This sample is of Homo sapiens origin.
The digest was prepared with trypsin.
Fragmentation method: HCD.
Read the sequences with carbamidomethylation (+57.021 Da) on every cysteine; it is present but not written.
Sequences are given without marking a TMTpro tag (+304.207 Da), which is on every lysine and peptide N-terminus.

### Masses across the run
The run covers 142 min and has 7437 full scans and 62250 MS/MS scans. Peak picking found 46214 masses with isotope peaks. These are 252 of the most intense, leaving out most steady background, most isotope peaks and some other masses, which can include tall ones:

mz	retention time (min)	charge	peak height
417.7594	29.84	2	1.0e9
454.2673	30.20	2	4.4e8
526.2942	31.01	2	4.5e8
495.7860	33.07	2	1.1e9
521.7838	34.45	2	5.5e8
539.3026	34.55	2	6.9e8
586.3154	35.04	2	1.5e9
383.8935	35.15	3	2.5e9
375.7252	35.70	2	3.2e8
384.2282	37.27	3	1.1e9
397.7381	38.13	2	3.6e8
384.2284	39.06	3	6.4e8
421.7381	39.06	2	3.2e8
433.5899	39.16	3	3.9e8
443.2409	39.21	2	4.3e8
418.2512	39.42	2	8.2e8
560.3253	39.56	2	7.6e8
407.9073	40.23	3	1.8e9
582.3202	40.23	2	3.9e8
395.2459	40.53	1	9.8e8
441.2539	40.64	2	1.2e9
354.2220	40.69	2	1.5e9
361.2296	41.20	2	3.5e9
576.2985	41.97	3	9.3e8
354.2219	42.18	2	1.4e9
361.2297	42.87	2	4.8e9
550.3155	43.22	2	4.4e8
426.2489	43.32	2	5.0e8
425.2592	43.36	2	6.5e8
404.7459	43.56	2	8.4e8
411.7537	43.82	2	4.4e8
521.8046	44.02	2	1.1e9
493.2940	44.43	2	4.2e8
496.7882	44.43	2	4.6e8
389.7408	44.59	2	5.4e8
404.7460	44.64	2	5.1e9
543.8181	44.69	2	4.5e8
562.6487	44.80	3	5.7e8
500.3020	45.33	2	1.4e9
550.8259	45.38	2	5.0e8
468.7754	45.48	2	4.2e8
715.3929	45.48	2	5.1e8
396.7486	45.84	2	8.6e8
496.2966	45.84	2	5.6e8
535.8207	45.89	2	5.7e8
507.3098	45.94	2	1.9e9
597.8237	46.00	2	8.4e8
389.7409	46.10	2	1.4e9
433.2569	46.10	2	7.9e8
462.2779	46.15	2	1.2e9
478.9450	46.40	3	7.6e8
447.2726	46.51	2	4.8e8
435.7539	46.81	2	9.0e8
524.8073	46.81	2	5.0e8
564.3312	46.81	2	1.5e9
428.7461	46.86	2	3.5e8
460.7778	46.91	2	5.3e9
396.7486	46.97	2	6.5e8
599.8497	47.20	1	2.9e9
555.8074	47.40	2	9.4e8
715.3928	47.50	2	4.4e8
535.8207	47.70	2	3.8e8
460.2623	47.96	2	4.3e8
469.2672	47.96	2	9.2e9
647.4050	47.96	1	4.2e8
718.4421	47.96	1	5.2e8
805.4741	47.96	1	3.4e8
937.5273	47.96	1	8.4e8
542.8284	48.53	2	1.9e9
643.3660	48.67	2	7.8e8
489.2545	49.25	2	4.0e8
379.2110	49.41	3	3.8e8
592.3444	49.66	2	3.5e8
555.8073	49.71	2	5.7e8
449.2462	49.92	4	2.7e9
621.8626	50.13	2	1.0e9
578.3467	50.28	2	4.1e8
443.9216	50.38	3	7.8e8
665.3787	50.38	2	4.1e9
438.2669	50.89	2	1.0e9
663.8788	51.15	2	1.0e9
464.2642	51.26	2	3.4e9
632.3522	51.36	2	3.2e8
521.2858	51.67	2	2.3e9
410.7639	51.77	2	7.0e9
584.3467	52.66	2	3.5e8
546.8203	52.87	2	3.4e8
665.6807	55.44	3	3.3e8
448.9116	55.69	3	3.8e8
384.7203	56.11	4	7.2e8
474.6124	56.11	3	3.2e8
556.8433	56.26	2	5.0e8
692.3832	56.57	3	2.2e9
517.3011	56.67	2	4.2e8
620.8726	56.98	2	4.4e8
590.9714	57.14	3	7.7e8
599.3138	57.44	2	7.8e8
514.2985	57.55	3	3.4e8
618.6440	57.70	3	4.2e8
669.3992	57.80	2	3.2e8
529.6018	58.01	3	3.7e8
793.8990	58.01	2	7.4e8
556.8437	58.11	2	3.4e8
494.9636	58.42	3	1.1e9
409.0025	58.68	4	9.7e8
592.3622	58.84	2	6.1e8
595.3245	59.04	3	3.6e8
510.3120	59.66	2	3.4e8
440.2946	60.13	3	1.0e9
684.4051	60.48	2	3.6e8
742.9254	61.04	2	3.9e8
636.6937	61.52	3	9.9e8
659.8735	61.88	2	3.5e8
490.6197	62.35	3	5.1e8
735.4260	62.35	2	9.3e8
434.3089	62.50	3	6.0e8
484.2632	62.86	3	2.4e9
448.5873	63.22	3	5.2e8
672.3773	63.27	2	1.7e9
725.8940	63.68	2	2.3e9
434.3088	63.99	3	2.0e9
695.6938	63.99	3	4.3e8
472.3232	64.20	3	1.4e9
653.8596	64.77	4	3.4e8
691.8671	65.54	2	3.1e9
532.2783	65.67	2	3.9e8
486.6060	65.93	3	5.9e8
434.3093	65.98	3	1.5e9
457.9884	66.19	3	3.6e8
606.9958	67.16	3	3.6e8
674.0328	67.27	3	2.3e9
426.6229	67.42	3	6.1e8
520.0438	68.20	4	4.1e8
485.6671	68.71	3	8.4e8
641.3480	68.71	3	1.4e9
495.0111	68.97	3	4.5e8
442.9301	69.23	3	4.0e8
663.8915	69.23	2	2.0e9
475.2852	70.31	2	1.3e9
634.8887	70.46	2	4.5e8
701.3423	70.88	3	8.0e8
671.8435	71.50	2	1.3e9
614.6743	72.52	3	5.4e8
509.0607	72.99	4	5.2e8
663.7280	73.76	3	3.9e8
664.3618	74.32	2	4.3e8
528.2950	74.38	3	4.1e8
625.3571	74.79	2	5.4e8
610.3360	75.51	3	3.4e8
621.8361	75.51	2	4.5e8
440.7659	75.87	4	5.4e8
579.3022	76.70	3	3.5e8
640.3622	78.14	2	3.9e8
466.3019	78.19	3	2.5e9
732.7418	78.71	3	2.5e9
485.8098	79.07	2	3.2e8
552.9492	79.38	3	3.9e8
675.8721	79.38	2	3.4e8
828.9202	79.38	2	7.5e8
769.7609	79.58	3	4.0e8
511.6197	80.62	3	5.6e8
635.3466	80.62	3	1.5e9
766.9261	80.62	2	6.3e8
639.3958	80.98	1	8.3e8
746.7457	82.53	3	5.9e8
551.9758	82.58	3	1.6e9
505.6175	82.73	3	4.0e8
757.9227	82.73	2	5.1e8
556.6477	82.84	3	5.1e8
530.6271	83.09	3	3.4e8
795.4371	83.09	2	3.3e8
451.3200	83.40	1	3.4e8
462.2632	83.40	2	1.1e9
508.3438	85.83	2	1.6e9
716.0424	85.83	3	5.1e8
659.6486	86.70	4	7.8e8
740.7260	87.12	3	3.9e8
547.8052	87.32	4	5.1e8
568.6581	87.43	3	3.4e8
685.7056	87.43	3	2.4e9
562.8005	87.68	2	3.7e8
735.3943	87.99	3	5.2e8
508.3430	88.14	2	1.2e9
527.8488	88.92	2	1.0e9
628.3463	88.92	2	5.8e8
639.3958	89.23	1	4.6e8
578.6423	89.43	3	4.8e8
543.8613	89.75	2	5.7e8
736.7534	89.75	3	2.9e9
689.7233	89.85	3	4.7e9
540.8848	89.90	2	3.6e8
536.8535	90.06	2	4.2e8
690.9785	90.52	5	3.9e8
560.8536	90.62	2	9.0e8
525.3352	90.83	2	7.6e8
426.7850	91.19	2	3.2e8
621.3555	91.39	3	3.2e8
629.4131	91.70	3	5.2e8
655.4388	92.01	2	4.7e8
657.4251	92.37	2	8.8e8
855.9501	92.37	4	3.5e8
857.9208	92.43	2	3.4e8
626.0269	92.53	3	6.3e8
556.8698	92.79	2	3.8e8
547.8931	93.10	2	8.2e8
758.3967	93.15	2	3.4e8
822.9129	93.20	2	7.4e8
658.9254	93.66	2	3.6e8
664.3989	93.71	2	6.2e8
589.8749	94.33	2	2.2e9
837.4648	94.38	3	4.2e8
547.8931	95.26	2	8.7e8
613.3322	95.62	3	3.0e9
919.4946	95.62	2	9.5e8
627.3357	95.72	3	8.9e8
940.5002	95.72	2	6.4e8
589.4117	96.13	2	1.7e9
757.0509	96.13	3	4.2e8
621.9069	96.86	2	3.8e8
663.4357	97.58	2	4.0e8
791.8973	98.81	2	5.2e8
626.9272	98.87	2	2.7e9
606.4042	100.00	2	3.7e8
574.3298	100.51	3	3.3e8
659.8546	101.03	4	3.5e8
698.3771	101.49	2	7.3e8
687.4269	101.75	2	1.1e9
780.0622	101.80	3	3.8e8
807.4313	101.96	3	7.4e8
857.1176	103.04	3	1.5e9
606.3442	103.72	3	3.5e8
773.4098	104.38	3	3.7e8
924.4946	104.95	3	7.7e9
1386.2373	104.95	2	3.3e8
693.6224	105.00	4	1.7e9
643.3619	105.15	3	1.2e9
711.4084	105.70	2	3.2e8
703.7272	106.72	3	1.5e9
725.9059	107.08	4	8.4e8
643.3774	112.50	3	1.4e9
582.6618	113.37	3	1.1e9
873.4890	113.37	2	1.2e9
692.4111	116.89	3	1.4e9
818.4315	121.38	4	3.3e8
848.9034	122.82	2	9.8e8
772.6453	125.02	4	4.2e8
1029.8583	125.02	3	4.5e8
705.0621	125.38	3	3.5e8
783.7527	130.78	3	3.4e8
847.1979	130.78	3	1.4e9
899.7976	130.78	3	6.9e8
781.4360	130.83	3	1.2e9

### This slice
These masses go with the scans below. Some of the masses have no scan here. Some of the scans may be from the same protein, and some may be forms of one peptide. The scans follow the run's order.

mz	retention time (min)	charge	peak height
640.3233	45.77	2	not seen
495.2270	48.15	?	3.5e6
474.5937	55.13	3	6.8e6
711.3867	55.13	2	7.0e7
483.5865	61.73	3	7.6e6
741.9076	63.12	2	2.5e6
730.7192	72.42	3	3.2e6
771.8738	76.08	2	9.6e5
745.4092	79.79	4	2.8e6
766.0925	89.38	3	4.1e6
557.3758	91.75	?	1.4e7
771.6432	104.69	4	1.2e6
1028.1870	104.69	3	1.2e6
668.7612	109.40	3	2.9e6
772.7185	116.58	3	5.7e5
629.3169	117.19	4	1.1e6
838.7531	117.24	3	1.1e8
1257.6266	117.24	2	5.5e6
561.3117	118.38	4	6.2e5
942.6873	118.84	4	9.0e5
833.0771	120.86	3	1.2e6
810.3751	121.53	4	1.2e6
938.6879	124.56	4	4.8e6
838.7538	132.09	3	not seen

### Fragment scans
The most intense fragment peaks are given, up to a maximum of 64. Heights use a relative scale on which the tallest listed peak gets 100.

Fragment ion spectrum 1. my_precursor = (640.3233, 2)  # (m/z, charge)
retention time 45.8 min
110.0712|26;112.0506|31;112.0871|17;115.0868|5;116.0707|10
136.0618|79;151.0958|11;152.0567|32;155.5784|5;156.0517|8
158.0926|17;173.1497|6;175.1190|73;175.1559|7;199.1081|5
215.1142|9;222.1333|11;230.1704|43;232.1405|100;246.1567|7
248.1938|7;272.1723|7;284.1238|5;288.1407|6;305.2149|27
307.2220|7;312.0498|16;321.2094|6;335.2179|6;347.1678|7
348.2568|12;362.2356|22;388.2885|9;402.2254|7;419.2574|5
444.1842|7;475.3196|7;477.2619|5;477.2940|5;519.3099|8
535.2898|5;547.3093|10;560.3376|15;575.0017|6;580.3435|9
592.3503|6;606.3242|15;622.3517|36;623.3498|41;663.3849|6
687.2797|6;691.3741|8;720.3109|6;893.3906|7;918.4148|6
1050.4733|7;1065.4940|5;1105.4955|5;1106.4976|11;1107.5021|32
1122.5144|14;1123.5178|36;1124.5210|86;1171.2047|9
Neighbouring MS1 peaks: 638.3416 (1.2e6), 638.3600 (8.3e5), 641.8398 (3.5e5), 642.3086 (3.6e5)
Peptide matches:
1. GPTMQNDGR (99%)
From: Cell cycle progression protein 1 (CCPG1, Q9ULG6)
Identified fragments: R-NH3 immonium at 112.0871; y_1-NH3 at 158.0926; y_1 at 175.1190; y_2-NH3 at 215.1142; y_2 at 232.1405; cleaved tag at 305.2149; y_3 at 347.1678; b_1 at 362.2356; y_4-NH3 at 444.1842; b_3 at 560.3376; a_4 at 663.3849; int PTMQND at 687.2797; b_4 at 691.3741; y_6 at 720.3109; y_8 at 918.4148

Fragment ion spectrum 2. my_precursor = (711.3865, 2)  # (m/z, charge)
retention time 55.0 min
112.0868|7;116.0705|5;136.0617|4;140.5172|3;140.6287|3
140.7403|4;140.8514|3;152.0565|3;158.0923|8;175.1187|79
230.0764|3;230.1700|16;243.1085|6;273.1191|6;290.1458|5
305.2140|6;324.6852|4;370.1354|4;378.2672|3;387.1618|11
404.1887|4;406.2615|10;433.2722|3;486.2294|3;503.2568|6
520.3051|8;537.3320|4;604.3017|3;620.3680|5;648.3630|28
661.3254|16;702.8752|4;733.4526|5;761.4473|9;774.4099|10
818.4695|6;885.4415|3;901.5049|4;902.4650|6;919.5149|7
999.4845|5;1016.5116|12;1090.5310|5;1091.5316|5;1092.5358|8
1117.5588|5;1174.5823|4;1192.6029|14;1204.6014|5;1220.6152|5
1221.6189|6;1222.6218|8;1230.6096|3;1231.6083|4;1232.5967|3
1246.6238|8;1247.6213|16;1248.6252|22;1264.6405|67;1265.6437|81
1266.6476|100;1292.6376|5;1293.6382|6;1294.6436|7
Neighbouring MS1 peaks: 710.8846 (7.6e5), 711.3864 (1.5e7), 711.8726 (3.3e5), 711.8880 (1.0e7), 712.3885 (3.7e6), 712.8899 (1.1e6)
Peptide matches:
1. TNQIGTVNDR (99%)
From: IST1 homolog (IST1, P53990)
Identified fragments: R-NH3 immonium at 112.0868; y_1-NH3 at 158.0923; y_1 at 175.1187; y_2-NH3 at 273.1191; y_2 at 290.1458; cleaved tag at 305.2140; a_1 at 378.2672; y_3-NH3 at 387.1618; y_3 at 404.1887; b_1 at 406.2615; y_4-NH3 at 486.2294; y_4 at 503.2568; b_2 at 520.3051; y_5 at 604.3017; a_3 at 620.3680; b_3 at 648.3630; y_6 at 661.3254; precursor-NH3^2 at 702.8752; a_4 at 733.4526; b_4 at 761.4473; y_7 at 774.4099; b_5 at 818.4695; y_8-NH3 at 885.4415; b_6-H2O at 901.5049; y_8 at 902.4650; b_6 at 919.5149; y_9-NH3 at 999.4845; y_9 at 1016.5116

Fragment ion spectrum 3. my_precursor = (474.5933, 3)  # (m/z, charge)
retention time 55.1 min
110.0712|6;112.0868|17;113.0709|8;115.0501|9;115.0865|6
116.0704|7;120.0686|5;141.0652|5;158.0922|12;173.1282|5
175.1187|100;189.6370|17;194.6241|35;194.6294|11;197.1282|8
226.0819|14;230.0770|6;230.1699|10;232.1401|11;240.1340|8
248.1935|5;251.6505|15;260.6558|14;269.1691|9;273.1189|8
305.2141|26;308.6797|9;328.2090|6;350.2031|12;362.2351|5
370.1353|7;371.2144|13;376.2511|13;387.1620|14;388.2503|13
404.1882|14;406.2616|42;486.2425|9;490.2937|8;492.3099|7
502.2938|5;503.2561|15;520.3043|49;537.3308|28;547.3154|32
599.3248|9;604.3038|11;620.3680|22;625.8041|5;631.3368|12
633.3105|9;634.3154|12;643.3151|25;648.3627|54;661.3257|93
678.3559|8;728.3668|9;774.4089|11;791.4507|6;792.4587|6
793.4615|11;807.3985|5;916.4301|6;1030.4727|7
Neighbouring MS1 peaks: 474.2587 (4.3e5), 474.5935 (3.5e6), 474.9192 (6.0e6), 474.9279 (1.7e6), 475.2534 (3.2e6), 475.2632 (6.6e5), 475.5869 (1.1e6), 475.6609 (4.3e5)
The same neutral mass as scan 2, at another charge and at about the same time. Shared peaks include that scan's b_2, b_3, y_1, y_3, y_4, y_5, y_6 and y_7.
Peptide matches:
1. TNQIGTVNDR (99%)
From: IST1 homolog (IST1, P53990)
Identified fragments: R-NH3 immonium at 112.0868; y_1-NH3 at 158.0922; y_1 at 175.1187; int ND at 230.0770; y_2-NH3 at 273.1189; cleaved tag at 305.2141; y_3-NH3 at 387.1620; y_3 at 404.1882; b_1 at 406.2616; a_2 at 492.3099; b_2-H2O at 502.2938; y_4 at 503.2561; b_2 at 520.3043; y_5 at 604.3038; a_3 at 620.3680; b_3-NH3 at 631.3368; y_6-H2O at 643.3151; b_3 at 648.3627; y_6 at 661.3257; y_7 at 774.4089

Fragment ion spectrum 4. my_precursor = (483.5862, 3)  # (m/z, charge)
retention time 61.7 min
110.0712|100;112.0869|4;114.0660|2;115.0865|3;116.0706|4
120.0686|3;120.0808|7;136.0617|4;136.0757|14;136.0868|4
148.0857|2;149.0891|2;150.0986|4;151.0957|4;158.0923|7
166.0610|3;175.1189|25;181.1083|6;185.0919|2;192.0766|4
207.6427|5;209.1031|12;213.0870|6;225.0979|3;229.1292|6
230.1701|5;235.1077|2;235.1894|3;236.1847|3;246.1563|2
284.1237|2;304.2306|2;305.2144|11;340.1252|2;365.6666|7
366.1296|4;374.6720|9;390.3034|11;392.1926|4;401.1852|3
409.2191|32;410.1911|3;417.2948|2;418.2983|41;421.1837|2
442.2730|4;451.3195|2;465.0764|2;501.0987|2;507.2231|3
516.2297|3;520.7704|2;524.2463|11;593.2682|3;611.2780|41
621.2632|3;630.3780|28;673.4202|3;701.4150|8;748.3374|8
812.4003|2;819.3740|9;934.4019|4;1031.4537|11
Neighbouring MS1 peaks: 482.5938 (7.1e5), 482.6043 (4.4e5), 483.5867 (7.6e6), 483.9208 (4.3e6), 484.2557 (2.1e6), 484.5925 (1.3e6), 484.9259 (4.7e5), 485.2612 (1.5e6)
Peptide matches:
1. LPDAHSDYAR (99%)
From: RNA-binding protein 14 (RBM14, Q96PK6)
Identified fragments: H immonium at 110.0712; R-NH3 immonium at 112.0869; Y immonium at 136.0757; y_1-NH3 at 158.0923; y_1 at 175.1189; int AH-CO at 181.1083; int PD-CO at 185.0919; int AH at 209.1031; int PD at 213.0870; int HS at 225.0979; y_2-NH3 at 229.1292; int YA at 235.1077; y_2 at 246.1563; int PDA at 284.1237; cleaved tag at 305.2144; int HSD at 340.1252; y_6-H2O^2 at 365.6666; int SDY at 366.1296; y_6^2 at 374.6720; a_1 at 390.3034; y_3-NH3 at 392.1926; y_7-H2O^2 at 401.1852; y_3 at 409.2191; y_7^2 at 410.1911; b_1 at 418.2983; int PDAH at 421.1837; y_4-NH3 at 507.2231; y_9^2 at 516.2297; b_7^2 at 520.7704; y_4 at 524.2463; y_5-H2O at 593.2682; y_5 at 611.2780; b_3 at 630.3780; a_4 at 673.4202; b_4 at 701.4150; y_6 at 748.3374; y_7 at 819.3740; y_8 at 934.4019; y_9 at 1031.4537

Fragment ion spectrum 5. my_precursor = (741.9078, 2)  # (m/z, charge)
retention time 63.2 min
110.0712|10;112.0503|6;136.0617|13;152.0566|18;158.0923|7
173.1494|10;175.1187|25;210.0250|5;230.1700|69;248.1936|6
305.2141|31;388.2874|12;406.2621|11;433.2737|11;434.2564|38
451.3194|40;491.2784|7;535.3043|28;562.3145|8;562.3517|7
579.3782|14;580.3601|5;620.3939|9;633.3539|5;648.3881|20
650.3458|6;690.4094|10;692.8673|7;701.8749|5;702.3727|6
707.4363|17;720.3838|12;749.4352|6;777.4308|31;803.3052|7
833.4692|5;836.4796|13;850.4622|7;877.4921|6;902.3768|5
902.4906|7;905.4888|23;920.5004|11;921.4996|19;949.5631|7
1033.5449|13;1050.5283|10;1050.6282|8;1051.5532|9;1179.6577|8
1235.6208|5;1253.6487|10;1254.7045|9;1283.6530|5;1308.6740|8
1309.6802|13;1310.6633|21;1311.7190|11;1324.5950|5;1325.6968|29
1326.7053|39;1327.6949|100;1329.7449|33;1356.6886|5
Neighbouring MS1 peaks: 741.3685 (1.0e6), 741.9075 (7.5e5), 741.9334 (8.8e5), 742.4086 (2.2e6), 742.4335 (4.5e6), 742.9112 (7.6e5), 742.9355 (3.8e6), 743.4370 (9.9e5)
Peptide matches:
1. QEASLSVTSTR (99%)
From: Regulatory solute carrier protein family 1 member 1 (RSC1A1, Q92681)
Identified fragments: y_1-NH3 at 158.0923; y_1 at 175.1187; cleaved tag at 305.2141; b_1 at 433.2737; b_2 at 562.3145; b_3 at 633.3539; y_6 at 650.3458; b_4-H2O at 702.3727; b_4 at 720.3838; b_5 at 833.4692; y_8 at 850.4622; b_6-H2O at 902.4906; b_6 at 920.5004; y_9 at 921.4996

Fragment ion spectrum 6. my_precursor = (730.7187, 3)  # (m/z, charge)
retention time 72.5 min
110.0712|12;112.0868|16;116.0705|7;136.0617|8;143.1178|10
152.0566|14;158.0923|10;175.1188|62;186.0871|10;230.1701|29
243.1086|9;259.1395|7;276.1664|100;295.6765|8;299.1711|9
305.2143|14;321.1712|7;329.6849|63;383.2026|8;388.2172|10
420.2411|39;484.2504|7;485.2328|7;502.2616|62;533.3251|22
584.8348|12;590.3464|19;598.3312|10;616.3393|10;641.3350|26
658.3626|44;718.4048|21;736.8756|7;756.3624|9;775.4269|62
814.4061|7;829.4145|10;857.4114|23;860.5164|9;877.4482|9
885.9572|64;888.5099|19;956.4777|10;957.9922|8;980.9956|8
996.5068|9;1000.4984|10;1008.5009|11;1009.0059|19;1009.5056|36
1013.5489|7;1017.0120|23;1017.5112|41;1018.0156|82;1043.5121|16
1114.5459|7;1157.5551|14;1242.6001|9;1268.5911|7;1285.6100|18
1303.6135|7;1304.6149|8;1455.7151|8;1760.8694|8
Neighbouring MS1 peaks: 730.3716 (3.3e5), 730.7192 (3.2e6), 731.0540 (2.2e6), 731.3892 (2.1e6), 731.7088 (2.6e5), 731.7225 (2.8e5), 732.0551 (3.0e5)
Peptide matches:
1. DLGQGIQNSVTDRPETR (99%)
From: Regulatory solute carrier protein family 1 member 1 (RSC1A1, Q92681)
Identified fragments: R-NH3 immonium at 112.0868; y_1-NH3 at 158.0923; y_1 at 175.1188; int GQ at 186.0871; int QN at 243.1086; y_2-NH3 at 259.1395; y_2 at 276.1664; int LGQ at 299.1711; cleaved tag at 305.2143; y_5-NH3^2 at 321.1712; y_5^2 at 329.6849; int RPE at 383.2026; b_1 at 420.2411; y_4-H2O at 484.2504; y_4-NH3 at 485.2328; y_4 at 502.2616; b_2 at 533.3251; b_3 at 590.3464; y_5-NH3 at 641.3350; y_5 at 658.3626; b_4 at 718.4048; y_13^2 at 736.8756; y_6-NH3 at 756.3624; b_5 at 775.4269; y_15^2 at 829.4145; y_7-NH3 at 857.4114; a_6 at 860.5164; y_16-NH3^2 at 877.4482; y_16^2 at 885.9572; b_6 at 888.5099; y_8-NH3 at 956.4777; b_15^2 at 957.9922; y_9-NH3 at 1043.5121; y_10-NH3 at 1157.5551; y_11-NH3 at 1285.6100; y_13-NH3 at 1455.7151

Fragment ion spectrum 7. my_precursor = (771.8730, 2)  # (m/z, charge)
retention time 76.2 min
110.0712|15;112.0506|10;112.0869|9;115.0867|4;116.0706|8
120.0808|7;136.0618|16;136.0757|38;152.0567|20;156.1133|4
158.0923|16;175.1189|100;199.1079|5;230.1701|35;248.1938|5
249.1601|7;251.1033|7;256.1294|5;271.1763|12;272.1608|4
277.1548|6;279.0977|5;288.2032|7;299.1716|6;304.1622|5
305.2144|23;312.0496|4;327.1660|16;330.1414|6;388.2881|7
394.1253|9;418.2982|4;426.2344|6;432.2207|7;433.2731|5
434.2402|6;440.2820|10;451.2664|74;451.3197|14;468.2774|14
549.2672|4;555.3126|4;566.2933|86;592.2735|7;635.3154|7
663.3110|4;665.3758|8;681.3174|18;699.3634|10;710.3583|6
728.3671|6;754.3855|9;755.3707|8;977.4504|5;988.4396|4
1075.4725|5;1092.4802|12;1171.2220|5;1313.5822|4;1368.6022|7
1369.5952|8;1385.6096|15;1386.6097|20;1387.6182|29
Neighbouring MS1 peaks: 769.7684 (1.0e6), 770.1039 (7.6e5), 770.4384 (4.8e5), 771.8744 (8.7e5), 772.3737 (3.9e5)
Peptide matches:
1. YSGSYN[+0.9840]DYLR (99%)
From: RNA-binding protein 14 (RBM14, Q96PK6)
Identified fragments: R-NH3 immonium at 112.0869; Y immonium at 136.0757; y_1-NH3 at 158.0923; y_1 at 175.1189; int YL-CO at 249.1601; int SY at 251.1033; y_2-NH3 at 271.1763; int YL at 277.1548; int YN[+0.9840] at 279.0977; y_2 at 288.2032; cleaved tag at 305.2144; int YN[+0.9840]D at 394.1253; y_3-NH3 at 434.2402; a_1 at 440.2820; y_3 at 451.2664; b_1 at 468.2774; y_4-NH3 at 549.2672; b_2 at 555.3126; y_4 at 566.2933; y_5-H2O at 663.3110; y_5 at 681.3174; b_4 at 699.3634; b_6 at 977.4504; y_8 at 988.4396; y_9 at 1075.4725; b_7 at 1092.4802

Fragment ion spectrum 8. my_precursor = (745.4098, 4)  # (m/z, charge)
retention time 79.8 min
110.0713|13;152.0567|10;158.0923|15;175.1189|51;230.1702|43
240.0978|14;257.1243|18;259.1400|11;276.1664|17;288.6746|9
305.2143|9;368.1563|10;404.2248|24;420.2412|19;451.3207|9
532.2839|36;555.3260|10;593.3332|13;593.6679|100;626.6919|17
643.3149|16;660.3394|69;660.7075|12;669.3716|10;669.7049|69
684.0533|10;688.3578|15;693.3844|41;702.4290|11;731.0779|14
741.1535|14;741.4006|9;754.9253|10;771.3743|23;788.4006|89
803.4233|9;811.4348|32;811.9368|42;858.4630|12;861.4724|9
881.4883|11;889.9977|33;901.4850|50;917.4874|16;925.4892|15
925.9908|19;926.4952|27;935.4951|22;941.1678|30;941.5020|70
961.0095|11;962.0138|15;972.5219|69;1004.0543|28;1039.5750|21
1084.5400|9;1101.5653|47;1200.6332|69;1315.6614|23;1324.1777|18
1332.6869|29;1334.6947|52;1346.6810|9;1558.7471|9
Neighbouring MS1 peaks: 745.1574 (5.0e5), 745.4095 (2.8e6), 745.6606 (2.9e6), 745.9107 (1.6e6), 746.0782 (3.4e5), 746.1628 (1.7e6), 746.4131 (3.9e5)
Peptide matches:
1. DRELGLKNEDVEALQQQQTR (99%)
From: RILP-like protein 1 (RILPL1, Q5EBL4)
Identified fragments: y_1-NH3 at 158.0923; y_1 at 175.1189; int QQ at 257.1243; y_2-NH3 at 259.1400; y_2 at 276.1664; b_2^2 at 288.6746; cleaved tag at 305.2143; y_3 at 404.2248; b_1 at 420.2412; y_4 at 532.2839; b_9^3 at 555.3260; b_10^3 at 593.6679; b_11^3 at 626.6919; y_5-NH3 at 643.3149; y_5 at 660.3394; b_12^3 at 669.7049; b_3-NH3 at 688.3578; b_13^3 at 693.3844; b_7-NH3^2 at 702.4290; b_14^3 at 731.0779; precursor-NH3^4 at 741.1535; precursor-NH3^4 13C at 741.4006; y_6-NH3 at 771.3743; y_6 at 788.4006; b_5-NH3 at 858.4630; b_10-NH3^2 at 881.4883; b_10^2 at 889.9977; y_7 at 901.4850; y_8 at 972.5219; b_12^2 at 1004.0543; b_13^2 at 1039.5750; y_9-NH3 at 1084.5400; y_9 at 1101.5653; y_10 at 1200.6332; y_11 at 1315.6614; y_13 at 1558.7471

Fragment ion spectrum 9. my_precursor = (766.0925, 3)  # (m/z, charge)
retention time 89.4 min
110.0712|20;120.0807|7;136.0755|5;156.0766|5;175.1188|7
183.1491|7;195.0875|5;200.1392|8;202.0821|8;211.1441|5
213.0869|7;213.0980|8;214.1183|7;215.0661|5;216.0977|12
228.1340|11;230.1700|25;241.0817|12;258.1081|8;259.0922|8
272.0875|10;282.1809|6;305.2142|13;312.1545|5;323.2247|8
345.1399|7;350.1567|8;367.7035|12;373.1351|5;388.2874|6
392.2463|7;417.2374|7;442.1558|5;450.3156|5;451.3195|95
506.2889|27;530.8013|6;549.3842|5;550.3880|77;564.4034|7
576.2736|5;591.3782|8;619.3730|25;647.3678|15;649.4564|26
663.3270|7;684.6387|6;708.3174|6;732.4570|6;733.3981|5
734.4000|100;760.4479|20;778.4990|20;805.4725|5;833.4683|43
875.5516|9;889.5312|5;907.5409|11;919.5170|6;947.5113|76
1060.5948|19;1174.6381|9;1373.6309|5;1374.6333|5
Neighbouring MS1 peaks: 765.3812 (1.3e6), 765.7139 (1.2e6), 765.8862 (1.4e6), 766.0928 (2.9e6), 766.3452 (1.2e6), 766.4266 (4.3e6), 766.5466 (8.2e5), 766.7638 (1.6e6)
Peptide matches:
1. SNIDVNINSQEEVVK (99%)
From: Band 4.1-like protein 5 (EPB41L5, Q9HCM4)
Identified fragments: int NI-CO at 200.1392; int NS at 202.0821; int VN at 214.1183; int SQ at 216.0977; int NI at 228.1340; int EE-H2O at 241.0817; int QE at 258.1081; int EE at 259.0922; cleaved tag at 305.2142; int SQE at 345.1399; b_1 at 392.2463; y_1 at 451.3195; b_2 at 506.2889; y_2 at 550.3880; a_3 at 591.3782; b_3 at 619.3730; y_3 at 649.4564; b_4 at 734.4000; y_4 at 778.4990; a_5 at 805.4725; b_5 at 833.4683; y_5-H2O at 889.5312; y_5 at 907.5409; a_6 at 919.5170; b_6 at 947.5113; b_7 at 1060.5948; b_8 at 1174.6381

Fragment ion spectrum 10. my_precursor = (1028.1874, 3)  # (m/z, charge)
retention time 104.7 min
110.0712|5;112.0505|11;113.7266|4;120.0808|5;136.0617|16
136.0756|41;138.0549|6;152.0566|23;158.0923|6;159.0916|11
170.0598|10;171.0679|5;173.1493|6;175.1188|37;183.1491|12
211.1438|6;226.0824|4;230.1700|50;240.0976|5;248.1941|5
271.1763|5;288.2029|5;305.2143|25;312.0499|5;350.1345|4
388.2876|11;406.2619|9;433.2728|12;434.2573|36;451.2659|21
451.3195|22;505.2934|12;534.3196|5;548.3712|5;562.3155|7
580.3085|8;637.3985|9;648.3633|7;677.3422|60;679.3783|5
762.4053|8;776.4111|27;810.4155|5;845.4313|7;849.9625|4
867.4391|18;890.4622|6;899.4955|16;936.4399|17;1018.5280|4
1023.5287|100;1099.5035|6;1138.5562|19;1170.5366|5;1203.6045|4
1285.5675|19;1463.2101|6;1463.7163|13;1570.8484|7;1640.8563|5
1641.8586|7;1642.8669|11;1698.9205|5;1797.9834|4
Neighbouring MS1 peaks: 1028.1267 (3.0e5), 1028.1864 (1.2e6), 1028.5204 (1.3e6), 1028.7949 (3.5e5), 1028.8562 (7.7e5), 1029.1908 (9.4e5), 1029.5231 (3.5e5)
Peptide matches:
1. EAGDVCYADVQKDGVGMVEYLR (99%)
From: Serine/arginine-rich splicing factor 9 (SRSF9, Q13242)
Identified fragments: Y immonium at 136.0756; y_1-NH3 at 158.0923; y_1 at 175.1188; y_2-NH3 at 271.1763; y_2 at 288.2029; cleaved tag at 305.2143; int YAD at 350.1345; a_1 at 406.2619; b_1 at 434.2573; y_3 at 451.2659; b_2 at 505.2934; a_3 at 534.3196; b_3 at 562.3155; y_4 at 580.3085; b_4 at 677.3422; y_5 at 679.3783; b_5 at 776.4111; y_6 at 810.4155; y_12^2 at 849.9625; y_7 at 867.4391; y_13^2 at 899.4955; b_6 at 936.4399; y_9 at 1023.5287; b_7 at 1099.5035; y_10 at 1138.5562; b_8 at 1170.5366; y_18^2 at 1203.6045; b_9 at 1285.5675; y_11 at 1570.8484; y_12 at 1698.9205; y_13 at 1797.9834

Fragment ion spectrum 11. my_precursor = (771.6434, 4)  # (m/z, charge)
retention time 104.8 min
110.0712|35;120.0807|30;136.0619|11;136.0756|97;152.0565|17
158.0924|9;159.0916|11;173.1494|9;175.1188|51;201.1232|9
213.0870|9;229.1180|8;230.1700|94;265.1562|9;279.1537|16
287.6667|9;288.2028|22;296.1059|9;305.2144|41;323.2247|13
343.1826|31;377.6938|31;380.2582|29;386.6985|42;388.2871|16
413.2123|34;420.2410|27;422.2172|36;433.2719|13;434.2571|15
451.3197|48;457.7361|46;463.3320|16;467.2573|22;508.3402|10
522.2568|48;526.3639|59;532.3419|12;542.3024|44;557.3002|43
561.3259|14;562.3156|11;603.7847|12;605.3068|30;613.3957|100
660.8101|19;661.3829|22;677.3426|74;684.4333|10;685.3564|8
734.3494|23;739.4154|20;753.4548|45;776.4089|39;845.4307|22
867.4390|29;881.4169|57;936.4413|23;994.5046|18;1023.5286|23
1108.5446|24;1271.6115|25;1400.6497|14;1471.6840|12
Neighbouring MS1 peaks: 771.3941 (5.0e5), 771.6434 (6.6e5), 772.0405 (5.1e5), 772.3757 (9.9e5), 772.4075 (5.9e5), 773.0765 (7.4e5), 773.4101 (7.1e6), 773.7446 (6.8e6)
Peptide matches:
1. EAGDVCYADVQKDGVGMVEYLR with an M+1 precursor (90%)
From: Serine/arginine-rich splicing factor 9 (SRSF9, Q13242)
Identified fragments: Y immonium at 136.0756; y_1-NH3 at 158.0924; y_1 at 175.1188; y_2 at 288.2028; cleaved tag at 305.2144; b_1 at 434.2571; b_3 at 562.3156; b_4 at 677.3426; b_5 at 776.4089; y_7 at 867.4390; b_6 at 936.4413; y_9 at 1023.5286

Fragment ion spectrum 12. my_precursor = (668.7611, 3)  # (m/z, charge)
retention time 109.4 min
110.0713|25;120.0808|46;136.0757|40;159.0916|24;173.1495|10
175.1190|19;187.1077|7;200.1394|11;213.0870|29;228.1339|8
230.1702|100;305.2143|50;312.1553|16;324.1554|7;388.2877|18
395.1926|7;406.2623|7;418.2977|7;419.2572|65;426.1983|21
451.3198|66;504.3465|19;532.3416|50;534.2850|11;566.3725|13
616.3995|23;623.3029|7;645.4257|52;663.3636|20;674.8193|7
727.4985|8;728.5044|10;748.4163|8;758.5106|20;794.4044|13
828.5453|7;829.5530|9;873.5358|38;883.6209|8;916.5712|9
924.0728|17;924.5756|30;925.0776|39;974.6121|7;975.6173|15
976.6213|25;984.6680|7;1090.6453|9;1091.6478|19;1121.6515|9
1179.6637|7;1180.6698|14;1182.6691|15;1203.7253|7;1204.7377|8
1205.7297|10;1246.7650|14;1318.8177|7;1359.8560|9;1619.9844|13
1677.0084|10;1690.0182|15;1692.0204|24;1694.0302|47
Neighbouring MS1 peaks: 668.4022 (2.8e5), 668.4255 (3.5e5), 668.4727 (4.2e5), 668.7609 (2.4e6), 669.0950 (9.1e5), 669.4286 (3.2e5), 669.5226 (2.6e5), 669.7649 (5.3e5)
Peptide matches:
1. NILIDFTKK (99%)
From: Hexokinase-1 (HK1, P19367)
Identified fragments: F immonium at 120.0808; cleaved tag at 305.2143; b_1 at 419.2572; y_1 at 451.3198; a_2 at 504.3465; b_2 at 532.3416; y_4^2 at 566.3725; b_3 at 645.4257; b_4 at 758.5106; b_5 at 873.5358; y_2 at 883.6209; y_3 at 984.6680; b_7 at 1121.6515; y_5 at 1246.7650; y_6 at 1359.8560

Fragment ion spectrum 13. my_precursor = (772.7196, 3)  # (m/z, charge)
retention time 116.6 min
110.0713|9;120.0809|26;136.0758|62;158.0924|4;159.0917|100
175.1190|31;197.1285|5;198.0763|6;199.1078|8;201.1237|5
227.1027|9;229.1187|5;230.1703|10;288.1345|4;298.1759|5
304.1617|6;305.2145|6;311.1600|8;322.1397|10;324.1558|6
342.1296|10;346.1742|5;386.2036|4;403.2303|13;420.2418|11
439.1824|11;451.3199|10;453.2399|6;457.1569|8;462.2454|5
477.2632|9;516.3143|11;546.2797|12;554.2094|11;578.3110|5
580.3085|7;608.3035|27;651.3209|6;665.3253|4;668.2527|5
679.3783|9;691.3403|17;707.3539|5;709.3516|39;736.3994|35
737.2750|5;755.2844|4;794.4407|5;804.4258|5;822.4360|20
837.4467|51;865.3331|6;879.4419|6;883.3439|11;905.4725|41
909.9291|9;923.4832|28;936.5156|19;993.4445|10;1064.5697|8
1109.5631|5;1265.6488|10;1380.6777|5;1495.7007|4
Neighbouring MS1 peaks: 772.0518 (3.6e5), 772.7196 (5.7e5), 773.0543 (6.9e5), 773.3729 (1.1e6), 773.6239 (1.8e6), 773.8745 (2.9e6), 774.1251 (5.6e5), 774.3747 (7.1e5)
Peptide matches:
1. DGTENGDFLALDLGGTNFR (90%)
From: Hexokinase-1 (HK1, P19367)
Identified fragments: F immonium at 120.0809; y_1-NH3 at 158.0924; y_1 at 175.1190; cleaved tag at 305.2145; b_1 at 420.2418; b_2 at 477.2632; b_3 at 578.3110; y_11-NH3^2 at 580.3085; y_6 at 651.3209; b_4 at 707.3539; b_7 at 993.4445

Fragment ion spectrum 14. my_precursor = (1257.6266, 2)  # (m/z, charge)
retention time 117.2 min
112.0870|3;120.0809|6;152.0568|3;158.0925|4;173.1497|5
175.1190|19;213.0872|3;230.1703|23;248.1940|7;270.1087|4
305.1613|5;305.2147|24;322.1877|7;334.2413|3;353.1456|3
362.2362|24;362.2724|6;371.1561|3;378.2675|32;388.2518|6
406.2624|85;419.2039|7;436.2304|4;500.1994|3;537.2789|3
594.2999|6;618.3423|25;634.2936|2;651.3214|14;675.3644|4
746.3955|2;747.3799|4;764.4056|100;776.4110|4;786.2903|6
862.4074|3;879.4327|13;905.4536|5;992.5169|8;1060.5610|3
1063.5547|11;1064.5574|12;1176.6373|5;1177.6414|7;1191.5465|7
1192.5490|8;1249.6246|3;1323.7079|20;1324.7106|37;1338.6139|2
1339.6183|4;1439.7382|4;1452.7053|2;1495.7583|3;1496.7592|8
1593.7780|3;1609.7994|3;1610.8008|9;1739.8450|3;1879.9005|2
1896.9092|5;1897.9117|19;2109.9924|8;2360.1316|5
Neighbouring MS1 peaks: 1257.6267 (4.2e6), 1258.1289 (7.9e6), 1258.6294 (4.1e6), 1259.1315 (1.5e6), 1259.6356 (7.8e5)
Against scan 13, the neutral mass is about 198.10 Da heavier. Shared peaks include that scan's y_1 and y_6. Shifted by that mass: scan 13's b_1 to 618.3423 (b_3 here), b_2 to 675.3644 (b_4 here), b_3 to 776.4110 (b_5 here), b_4 to 905.4536 (b_6 here), b_7 to 1191.5465 (b_9 here).
Peptide matches:
1. TPDGTENGDFLALDLGGTNFR (99%)
From: Hexokinase-1 (HK1, P19367)
Identified fragments: R-NH3 immonium at 112.0870; F immonium at 120.0809; y_1-NH3 at 158.0925; y_1 at 175.1190; int PD at 213.0872; int PDG at 270.1087; y_2-NH3 at 305.1613; cleaved tag at 305.2147; y_2 at 322.1877; int PDGT at 371.1561; a_1 at 378.2675; b_1 at 406.2624; y_3-NH3 at 419.2039; y_3 at 436.2304; int PDGTE at 500.1994; y_4 at 537.2789; y_5 at 594.2999; b_3 at 618.3423; y_6-NH3 at 634.2936; y_6 at 651.3214; b_4 at 675.3644; y_7-H2O at 746.3955; y_7-NH3 at 747.3799; y_7 at 764.4056; b_5 at 776.4110; y_8-NH3 at 862.4074; y_8 at 879.4327; b_6 at 905.4536; y_9 at 992.5169; y_10 at 1063.5547; y_10 13C at 1064.5574; y_11 at 1176.6373; y_11 13C at 1177.6414; b_9 at 1191.5465; b_9 13C at 1192.5490; y_12 at 1323.7079; b_10 at 1338.6139; b_10 13C at 1339.6183; y_14 at 1495.7583; y_15 at 1609.7994; y_18 at 1896.9092

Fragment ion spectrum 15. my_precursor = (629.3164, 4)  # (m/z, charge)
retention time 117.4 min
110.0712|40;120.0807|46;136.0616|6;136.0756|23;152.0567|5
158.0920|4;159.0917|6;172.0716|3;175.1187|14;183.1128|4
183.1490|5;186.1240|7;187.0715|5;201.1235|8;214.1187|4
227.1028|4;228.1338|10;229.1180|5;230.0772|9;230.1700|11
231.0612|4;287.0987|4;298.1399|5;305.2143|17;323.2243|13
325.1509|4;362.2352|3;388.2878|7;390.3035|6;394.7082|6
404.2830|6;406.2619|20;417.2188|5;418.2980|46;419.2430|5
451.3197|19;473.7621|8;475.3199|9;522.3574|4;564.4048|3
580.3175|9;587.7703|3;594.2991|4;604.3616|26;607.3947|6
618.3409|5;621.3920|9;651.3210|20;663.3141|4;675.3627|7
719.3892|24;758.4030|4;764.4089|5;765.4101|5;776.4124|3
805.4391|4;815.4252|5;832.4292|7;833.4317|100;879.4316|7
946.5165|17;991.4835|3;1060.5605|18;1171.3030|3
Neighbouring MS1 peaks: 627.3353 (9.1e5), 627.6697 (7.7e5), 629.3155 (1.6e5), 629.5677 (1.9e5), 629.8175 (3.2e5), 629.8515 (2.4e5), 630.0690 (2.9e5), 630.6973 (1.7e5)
The same neutral mass as scan 14, in a different charge state and at about the same time. The peaks in common include that scan's b_3, b_4, b_5, y_1, y_5, y_6, y_7 and y_8.
Peptide matches:
1. TPDGTENGDFLALDLGGTNFR (90%)
From: Hexokinase-1 (HK1, P19367)
Identified fragments: F immonium at 120.0807; y_1-NH3 at 158.0920; y_1 at 175.1187; int LGG at 228.1338; int NGD at 287.0987; cleaved tag at 305.2143; b_1 at 406.2619; a_2 at 475.3199; y_5 at 594.2991; b_3 at 618.3409; y_6 at 651.3210; b_4 at 675.3627; b_5-H2O at 758.4030; y_7 at 764.4089; b_5 at 776.4124; y_8 at 879.4316

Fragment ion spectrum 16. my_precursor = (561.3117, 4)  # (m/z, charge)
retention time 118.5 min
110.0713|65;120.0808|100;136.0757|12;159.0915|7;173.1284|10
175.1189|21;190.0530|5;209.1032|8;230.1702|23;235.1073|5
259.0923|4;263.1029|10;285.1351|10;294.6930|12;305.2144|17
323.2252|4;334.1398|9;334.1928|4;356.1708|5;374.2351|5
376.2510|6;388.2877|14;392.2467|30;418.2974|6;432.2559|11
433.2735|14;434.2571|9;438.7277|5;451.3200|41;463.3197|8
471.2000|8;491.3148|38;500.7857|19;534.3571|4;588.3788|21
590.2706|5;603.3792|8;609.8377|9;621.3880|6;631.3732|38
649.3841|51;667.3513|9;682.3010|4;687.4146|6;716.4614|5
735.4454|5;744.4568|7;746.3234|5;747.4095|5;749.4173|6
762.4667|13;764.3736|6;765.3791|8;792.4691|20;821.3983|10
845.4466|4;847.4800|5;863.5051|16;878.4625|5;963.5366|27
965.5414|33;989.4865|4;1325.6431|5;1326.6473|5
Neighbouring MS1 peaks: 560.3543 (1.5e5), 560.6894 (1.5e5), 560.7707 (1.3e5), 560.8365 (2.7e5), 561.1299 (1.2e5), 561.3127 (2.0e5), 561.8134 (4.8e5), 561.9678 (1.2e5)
Peptide matches:
1. SVASLFDAFHAGFHK (99%)
From: Probable E3 ubiquitin-protein ligase HERC4 (HERC4, Q5GLZ8)
Identified fragments: H immonium at 110.0713; F immonium at 120.0808; int HA at 209.1032; int FD-CO at 235.1073; int FD at 263.1029; int FH at 285.1351; y_2^2 at 294.6930; cleaved tag at 305.2144; int FDA at 334.1398; y_6^3 at 334.1928; int AFH at 356.1708; b_1 at 392.2467; y_5^2 at 432.2559; y_1 at 451.3200; a_2 at 463.3197; int DAFH at 471.2000; b_2 at 491.3148; y_6^2 at 500.7857; a_3 at 534.3571; y_2 at 588.3788; y_8^2 at 609.8377; a_4 at 621.3880; b_4-H2O at 631.3732; b_4 at 649.3841; y_9^2 at 667.3513; y_3 at 735.4454; b_5-H2O at 744.4568; b_5 at 762.4667; y_4 at 792.4691; y_5 at 863.5051

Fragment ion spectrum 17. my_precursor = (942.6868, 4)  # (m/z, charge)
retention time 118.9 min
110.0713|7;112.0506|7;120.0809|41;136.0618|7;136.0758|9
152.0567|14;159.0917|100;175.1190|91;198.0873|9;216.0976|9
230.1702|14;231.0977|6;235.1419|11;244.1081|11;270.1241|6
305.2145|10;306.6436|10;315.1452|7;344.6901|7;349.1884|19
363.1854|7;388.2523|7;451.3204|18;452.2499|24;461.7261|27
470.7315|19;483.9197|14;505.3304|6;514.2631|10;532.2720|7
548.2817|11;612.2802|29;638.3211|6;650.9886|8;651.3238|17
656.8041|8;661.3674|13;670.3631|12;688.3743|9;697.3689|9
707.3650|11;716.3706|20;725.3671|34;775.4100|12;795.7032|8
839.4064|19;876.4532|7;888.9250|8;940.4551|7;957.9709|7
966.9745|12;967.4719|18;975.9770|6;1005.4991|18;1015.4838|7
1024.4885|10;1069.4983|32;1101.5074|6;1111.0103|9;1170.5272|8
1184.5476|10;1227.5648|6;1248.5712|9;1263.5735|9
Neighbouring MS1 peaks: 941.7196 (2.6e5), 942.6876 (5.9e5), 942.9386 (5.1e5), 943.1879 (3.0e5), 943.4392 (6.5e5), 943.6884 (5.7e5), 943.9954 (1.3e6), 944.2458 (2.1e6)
Peptide matches:
1. M[+15.9949]CINTEWGAFGDDGSLEDIRTEFDREIDR (90%)
From: Hexokinase-1 (HK1, P19367)
Identified fragments: F immonium at 120.0809; W immonium at 159.0917; y_1 at 175.1190; int NT-H2O at 198.0873; int NT at 216.0976; int TE at 231.0977; int WG at 244.1081; cleaved tag at 305.2145; int WGA at 315.1452; y_5^2 at 344.6901; b_1 at 452.2499; y_11^3 at 483.9197; y_4-H2O at 514.2631; y_4 at 532.2720; b_2-CH4SO at 548.2817; b_2 at 612.2802; y_16^3 at 650.9886; y_16^3 13C at 651.3238; b_3-CH4SO at 661.3674; y_5-H2O at 670.3631; y_5 at 688.3743; a_3 at 697.3689; y_11-H2O^2 at 716.3706; b_3 at 725.3671; b_4-CH4SO at 775.4100; y_20^3 at 795.7032; b_4 at 839.4064; b_5-CH4SO at 876.4532; b_5 at 940.4551; y_16-H2O^2 at 966.9745; y_16-NH3^2 at 967.4719; y_16^2 at 975.9770; b_6-CH4SO at 1005.4991; y_17-H2O^2 at 1024.4885; b_6 at 1069.4983; y_19-NH3^2 at 1111.0103; y_20-NH3^2 at 1184.5476; y_22-NH3^2 at 1248.5712

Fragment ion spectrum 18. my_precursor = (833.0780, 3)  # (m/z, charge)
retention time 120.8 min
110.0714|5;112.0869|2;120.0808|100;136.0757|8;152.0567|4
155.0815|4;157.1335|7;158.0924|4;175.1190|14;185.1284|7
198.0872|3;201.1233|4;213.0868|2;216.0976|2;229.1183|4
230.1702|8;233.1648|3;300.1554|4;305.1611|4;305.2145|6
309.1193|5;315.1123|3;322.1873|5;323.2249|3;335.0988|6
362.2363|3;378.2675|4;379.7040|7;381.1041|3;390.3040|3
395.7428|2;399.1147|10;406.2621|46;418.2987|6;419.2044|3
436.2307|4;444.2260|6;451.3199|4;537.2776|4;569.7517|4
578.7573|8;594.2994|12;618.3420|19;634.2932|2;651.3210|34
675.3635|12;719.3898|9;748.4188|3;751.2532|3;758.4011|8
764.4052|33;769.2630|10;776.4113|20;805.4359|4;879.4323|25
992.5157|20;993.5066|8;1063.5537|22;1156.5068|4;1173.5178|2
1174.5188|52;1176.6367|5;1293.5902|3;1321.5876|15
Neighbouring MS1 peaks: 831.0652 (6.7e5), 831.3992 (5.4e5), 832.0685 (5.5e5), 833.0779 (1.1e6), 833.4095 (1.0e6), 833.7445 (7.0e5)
Against scan 15, the neutral mass is about 17.02 Da lighter. Recurring here: scan 15's b_3, b_4, b_5, y_1, y_5, y_6, y_7 and y_8.
Peptide matches:
1. TPDGTEN[-17.0265]GDFLALDLGGTNFR (70%)
From: Hexokinase-1 (HK1, P19367), if the peptide is right
Identified fragments: R-NH3 immonium at 112.0869; F immonium at 120.0808; int LA-CO at 157.1335; y_1-NH3 at 158.0924; y_1 at 175.1190; int LA at 185.1284; int TN-H2O at 198.0872; int LD-CO at 201.1233; int PD at 213.0868; int TN at 216.0976; int LD at 229.1183; int ALD at 300.1554; y_2-NH3 at 305.1611; cleaved tag at 305.2145; y_2 at 322.1873; a_1 at 378.2675; int EN[-17.0265]GD at 399.1147; b_1 at 406.2621; y_3-NH3 at 419.2044; y_3 at 436.2307; y_4 at 537.2776; y_5 at 594.2994; b_3 at 618.3420; y_6-NH3 at 634.2932; y_6 at 651.3210; b_4 at 675.3635; a_5 at 748.4188; b_5-H2O at 758.4011; y_7 at 764.4052; b_5 at 776.4113; y_8 at 879.4323; y_9 at 992.5157; y_10 at 1063.5537; b_9-H2O at 1156.5068; b_9 at 1174.5188; y_11 at 1176.6367; a_10 at 1293.5902; b_10 at 1321.5876

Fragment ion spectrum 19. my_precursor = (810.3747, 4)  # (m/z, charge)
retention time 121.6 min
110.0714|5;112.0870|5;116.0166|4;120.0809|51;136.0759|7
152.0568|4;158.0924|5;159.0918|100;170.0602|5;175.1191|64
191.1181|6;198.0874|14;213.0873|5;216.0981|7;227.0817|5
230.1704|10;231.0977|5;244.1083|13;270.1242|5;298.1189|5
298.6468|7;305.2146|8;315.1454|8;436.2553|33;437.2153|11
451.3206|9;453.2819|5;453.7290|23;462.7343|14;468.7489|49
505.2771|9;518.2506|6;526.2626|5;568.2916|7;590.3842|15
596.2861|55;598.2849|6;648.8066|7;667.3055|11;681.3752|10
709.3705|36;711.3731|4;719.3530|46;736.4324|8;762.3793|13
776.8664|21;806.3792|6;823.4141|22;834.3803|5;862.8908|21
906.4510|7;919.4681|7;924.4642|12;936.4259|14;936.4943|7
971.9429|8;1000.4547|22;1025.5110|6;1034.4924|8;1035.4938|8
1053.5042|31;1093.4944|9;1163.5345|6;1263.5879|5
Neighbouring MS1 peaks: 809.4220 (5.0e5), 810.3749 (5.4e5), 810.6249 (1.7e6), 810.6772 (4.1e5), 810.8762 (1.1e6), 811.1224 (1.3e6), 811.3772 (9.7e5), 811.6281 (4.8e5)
Peptide matches:
1. MCINTEWGAFGDDGSLEDIRTEFDR (99%)
From: Hexokinase-1 (HK1, P19367)
Identified fragments: R-NH3 immonium at 112.0870; F immonium at 120.0809; y_1-NH3 at 158.0924; W immonium at 159.0918; y_1 at 175.1191; int NT-H2O at 198.0874; int TE-H2O at 213.0873; int NT at 216.0981; int TE at 231.0977; int WG at 244.1083; cleaved tag at 305.2146; int WGA at 315.1454; b_1 at 436.2553; y_3 at 437.2153; y_7^2 at 468.7489; y_13^3 at 518.2506; y_8^2 at 526.2626; a_2 at 568.2916; b_2 at 596.2861; y_5 at 667.3055; a_3 at 681.3752; b_3 at 709.3705; y_12^2 at 719.3530; y_13^2 at 776.8664; b_4-NH3 at 806.3792; b_4 at 823.4141; y_14^2 at 834.3803; y_15^2 at 862.8908; b_5-H2O at 906.4510; y_7-NH3 at 919.4681; b_5 at 924.4642; y_16^2 at 936.4259; y_7 at 936.4943; y_17^2 at 971.9429; y_18^2 at 1000.4547; a_6 at 1025.5110; y_8-NH3 at 1034.4924; b_6-H2O at 1035.4938; b_6 at 1053.5042; y_19^2 at 1093.4944; y_9-NH3 at 1163.5345

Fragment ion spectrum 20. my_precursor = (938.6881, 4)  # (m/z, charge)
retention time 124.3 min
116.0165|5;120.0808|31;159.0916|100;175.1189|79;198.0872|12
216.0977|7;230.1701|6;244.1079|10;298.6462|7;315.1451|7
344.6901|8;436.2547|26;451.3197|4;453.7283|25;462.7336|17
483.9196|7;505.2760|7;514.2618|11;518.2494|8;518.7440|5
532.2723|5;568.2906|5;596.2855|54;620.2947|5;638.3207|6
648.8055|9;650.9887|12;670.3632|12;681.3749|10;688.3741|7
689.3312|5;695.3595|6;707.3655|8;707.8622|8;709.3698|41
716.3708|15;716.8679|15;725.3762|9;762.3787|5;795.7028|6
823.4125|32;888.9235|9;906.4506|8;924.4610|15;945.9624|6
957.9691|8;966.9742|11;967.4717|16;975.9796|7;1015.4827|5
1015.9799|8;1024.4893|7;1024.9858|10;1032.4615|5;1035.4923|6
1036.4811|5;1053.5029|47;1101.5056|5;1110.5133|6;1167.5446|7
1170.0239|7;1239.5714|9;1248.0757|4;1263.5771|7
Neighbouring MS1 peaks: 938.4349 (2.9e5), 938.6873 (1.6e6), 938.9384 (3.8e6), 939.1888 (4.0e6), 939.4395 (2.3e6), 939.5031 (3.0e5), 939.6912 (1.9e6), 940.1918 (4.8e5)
Compared with scan 17, the neutral mass is about 15.99 Da lighter. The peaks in common include that scan's y_1, y_4, y_5, y_5^2, y_11^3, y_16^2, y_16^3 and y_20^3. Moved by the same mass: scan 17's b_1 to 436.2547, b_2 to 596.2855, b_3 to 709.3698, b_4 to 823.4125, b_5 to 924.4610.
Peptide matches:
1. MCINTEWGAFGDDGSLEDIRTEFDREIDR (99%)
From: Hexokinase-1 (HK1, P19367)
Identified fragments: F immonium at 120.0808; W immonium at 159.0916; y_1 at 175.1189; int NT-H2O at 198.0872; int NT at 216.0977; int WG at 244.1079; int WGA at 315.1451; y_5^2 at 344.6901; b_1 at 436.2547; y_11^3 at 483.9196; y_4-H2O at 514.2618; y_4 at 532.2723; a_2 at 568.2906; b_2 at 596.2855; y_16^3 at 650.9887; y_5-H2O at 670.3632; a_3 at 681.3749; y_5 at 688.3741; y_17^3 at 689.3312; b_3 at 709.3698; y_11-H2O^2 at 716.3708; y_11-NH3^2 at 716.8679; y_11^2 at 725.3762; y_20^3 at 795.7028; b_4 at 823.4125; b_5-H2O at 906.4506; b_5 at 924.4610; y_16-H2O^2 at 966.9742; y_16-NH3^2 at 967.4717; y_16^2 at 975.9796; y_17-H2O^2 at 1024.4893; y_17-NH3^2 at 1024.9858; b_6-H2O at 1035.4923; b_6-NH3 at 1036.4811; b_6 at 1053.5029; y_19-H2O^2 at 1110.5133; b_7 at 1239.5714; y_22-H2O^2 at 1248.0757

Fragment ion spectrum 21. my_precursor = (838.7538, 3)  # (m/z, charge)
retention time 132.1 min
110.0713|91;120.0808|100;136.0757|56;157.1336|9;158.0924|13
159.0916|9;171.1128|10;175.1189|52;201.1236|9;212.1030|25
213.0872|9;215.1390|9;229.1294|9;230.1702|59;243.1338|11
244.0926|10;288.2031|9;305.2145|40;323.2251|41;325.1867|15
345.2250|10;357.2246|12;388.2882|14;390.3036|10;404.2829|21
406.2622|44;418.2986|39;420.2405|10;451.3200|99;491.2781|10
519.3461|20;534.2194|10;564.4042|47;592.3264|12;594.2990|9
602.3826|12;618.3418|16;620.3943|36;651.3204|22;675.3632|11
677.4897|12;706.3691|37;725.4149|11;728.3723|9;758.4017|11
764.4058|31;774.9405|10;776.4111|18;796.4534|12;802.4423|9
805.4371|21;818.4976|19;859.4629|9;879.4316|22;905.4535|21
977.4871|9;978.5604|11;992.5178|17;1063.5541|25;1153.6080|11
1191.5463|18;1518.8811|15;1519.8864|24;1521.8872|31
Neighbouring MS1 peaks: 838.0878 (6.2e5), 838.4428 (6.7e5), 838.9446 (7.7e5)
The same neutral mass as scan 14, at another charge, but 15 min later. The peaks in common include that scan's b_9, y_1, y_5, y_6, y_7, y_8, y_9 and y_10.
Peptide matches:
1. TPDGTENGDFLALDLGGTNFR (99%)
From: Hexokinase-1 (HK1, P19367)
Identified fragments: F immonium at 120.0808; y_1-NH3 at 158.0924; y_1 at 175.1189; cleaved tag at 305.2145; b_1 at 406.2622; y_5 at 594.2990; b_3 at 618.3418; y_6 at 651.3204; b_4 at 675.3632; b_5-H2O at 758.4017; y_7 at 764.4058; b_5 at 776.4111; y_8 at 879.4316; b_6 at 905.4535; y_9 at 992.5178; y_10 at 1063.5541; b_9 at 1191.5463

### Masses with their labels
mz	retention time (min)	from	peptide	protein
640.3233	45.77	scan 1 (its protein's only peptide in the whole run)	GPTMQNDGR	CCPG1 (rests on one peptide)
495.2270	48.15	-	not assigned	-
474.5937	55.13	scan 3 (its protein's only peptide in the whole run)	TNQIGTVNDR	IST1 (rests on one peptide)
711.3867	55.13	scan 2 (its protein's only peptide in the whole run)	TNQIGTVNDR	IST1 (rests on one peptide)
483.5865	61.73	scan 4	LPDAHSDYAR	RBM14
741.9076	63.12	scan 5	QEASLSVTSTR	RSC1A1
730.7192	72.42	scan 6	DLGQGIQNSVTDRPETR	RSC1A1
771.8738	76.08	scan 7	YSGSYN[+0.9840]DYLR	RBM14
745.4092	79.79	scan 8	DRELGLKNEDVEALQQQQTR	RILPL1
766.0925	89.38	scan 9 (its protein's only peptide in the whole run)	SNIDVNINSQEEVVK	EPB41L5 (rests on one peptide)
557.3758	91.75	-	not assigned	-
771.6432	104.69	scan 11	EAGDVCYADVQKDGVGMVEYLR with an M+1 precursor	SRSF9
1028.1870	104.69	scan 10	EAGDVCYADVQKDGVGMVEYLR	SRSF9
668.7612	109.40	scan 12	NILIDFTKK	HK1
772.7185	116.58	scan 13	DGTENGDFLALDLGGTNFR	HK1
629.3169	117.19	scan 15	TPDGTENGDFLALDLGGTNFR	HK1
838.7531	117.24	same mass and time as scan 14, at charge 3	TPDGTENGDFLALDLGGTNFR	HK1
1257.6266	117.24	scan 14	TPDGTENGDFLALDLGGTNFR	HK1
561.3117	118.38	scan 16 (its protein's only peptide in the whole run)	SVASLFDAFHAGFHK	HERC4 (rests on one peptide)
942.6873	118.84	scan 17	M[+15.9949]CINTEWGAFGDDGSLEDIRTEFDREIDR	HK1
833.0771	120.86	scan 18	TPDGTEN[-17.0265]GDFLALDLGGTNFR (uncertain)	HK1, if the peptide is right
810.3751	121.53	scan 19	MCINTEWGAFGDDGSLEDIRTEFDR	HK1
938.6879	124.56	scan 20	MCINTEWGAFGDDGSLEDIRTEFDREIDR	HK1
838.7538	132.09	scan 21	TPDGTENGDFLALDLGGTNFR	HK1

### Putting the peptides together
- Scans 4 and 7: 2 peptides of RNA-binding protein 14 (RBM14, Q96PK6). These scans cover residues 638-657 of its 669 residues.
- Scans 5 and 6: 2 peptides of Regulatory solute carrier protein family 1 member 1 (RSC1A1, Q92681). These scans cover residues 129-139 and 523-539 of its 617 residues.
- Scans 12, 13, 14, 15, 17, 19, 20 and 21: 5 peptides of Hexokinase-1 (HK1, P19367). These scans cover residues 255-283, 519-539 and 756-764 of its 917 residues. Scan 18 may belong here too.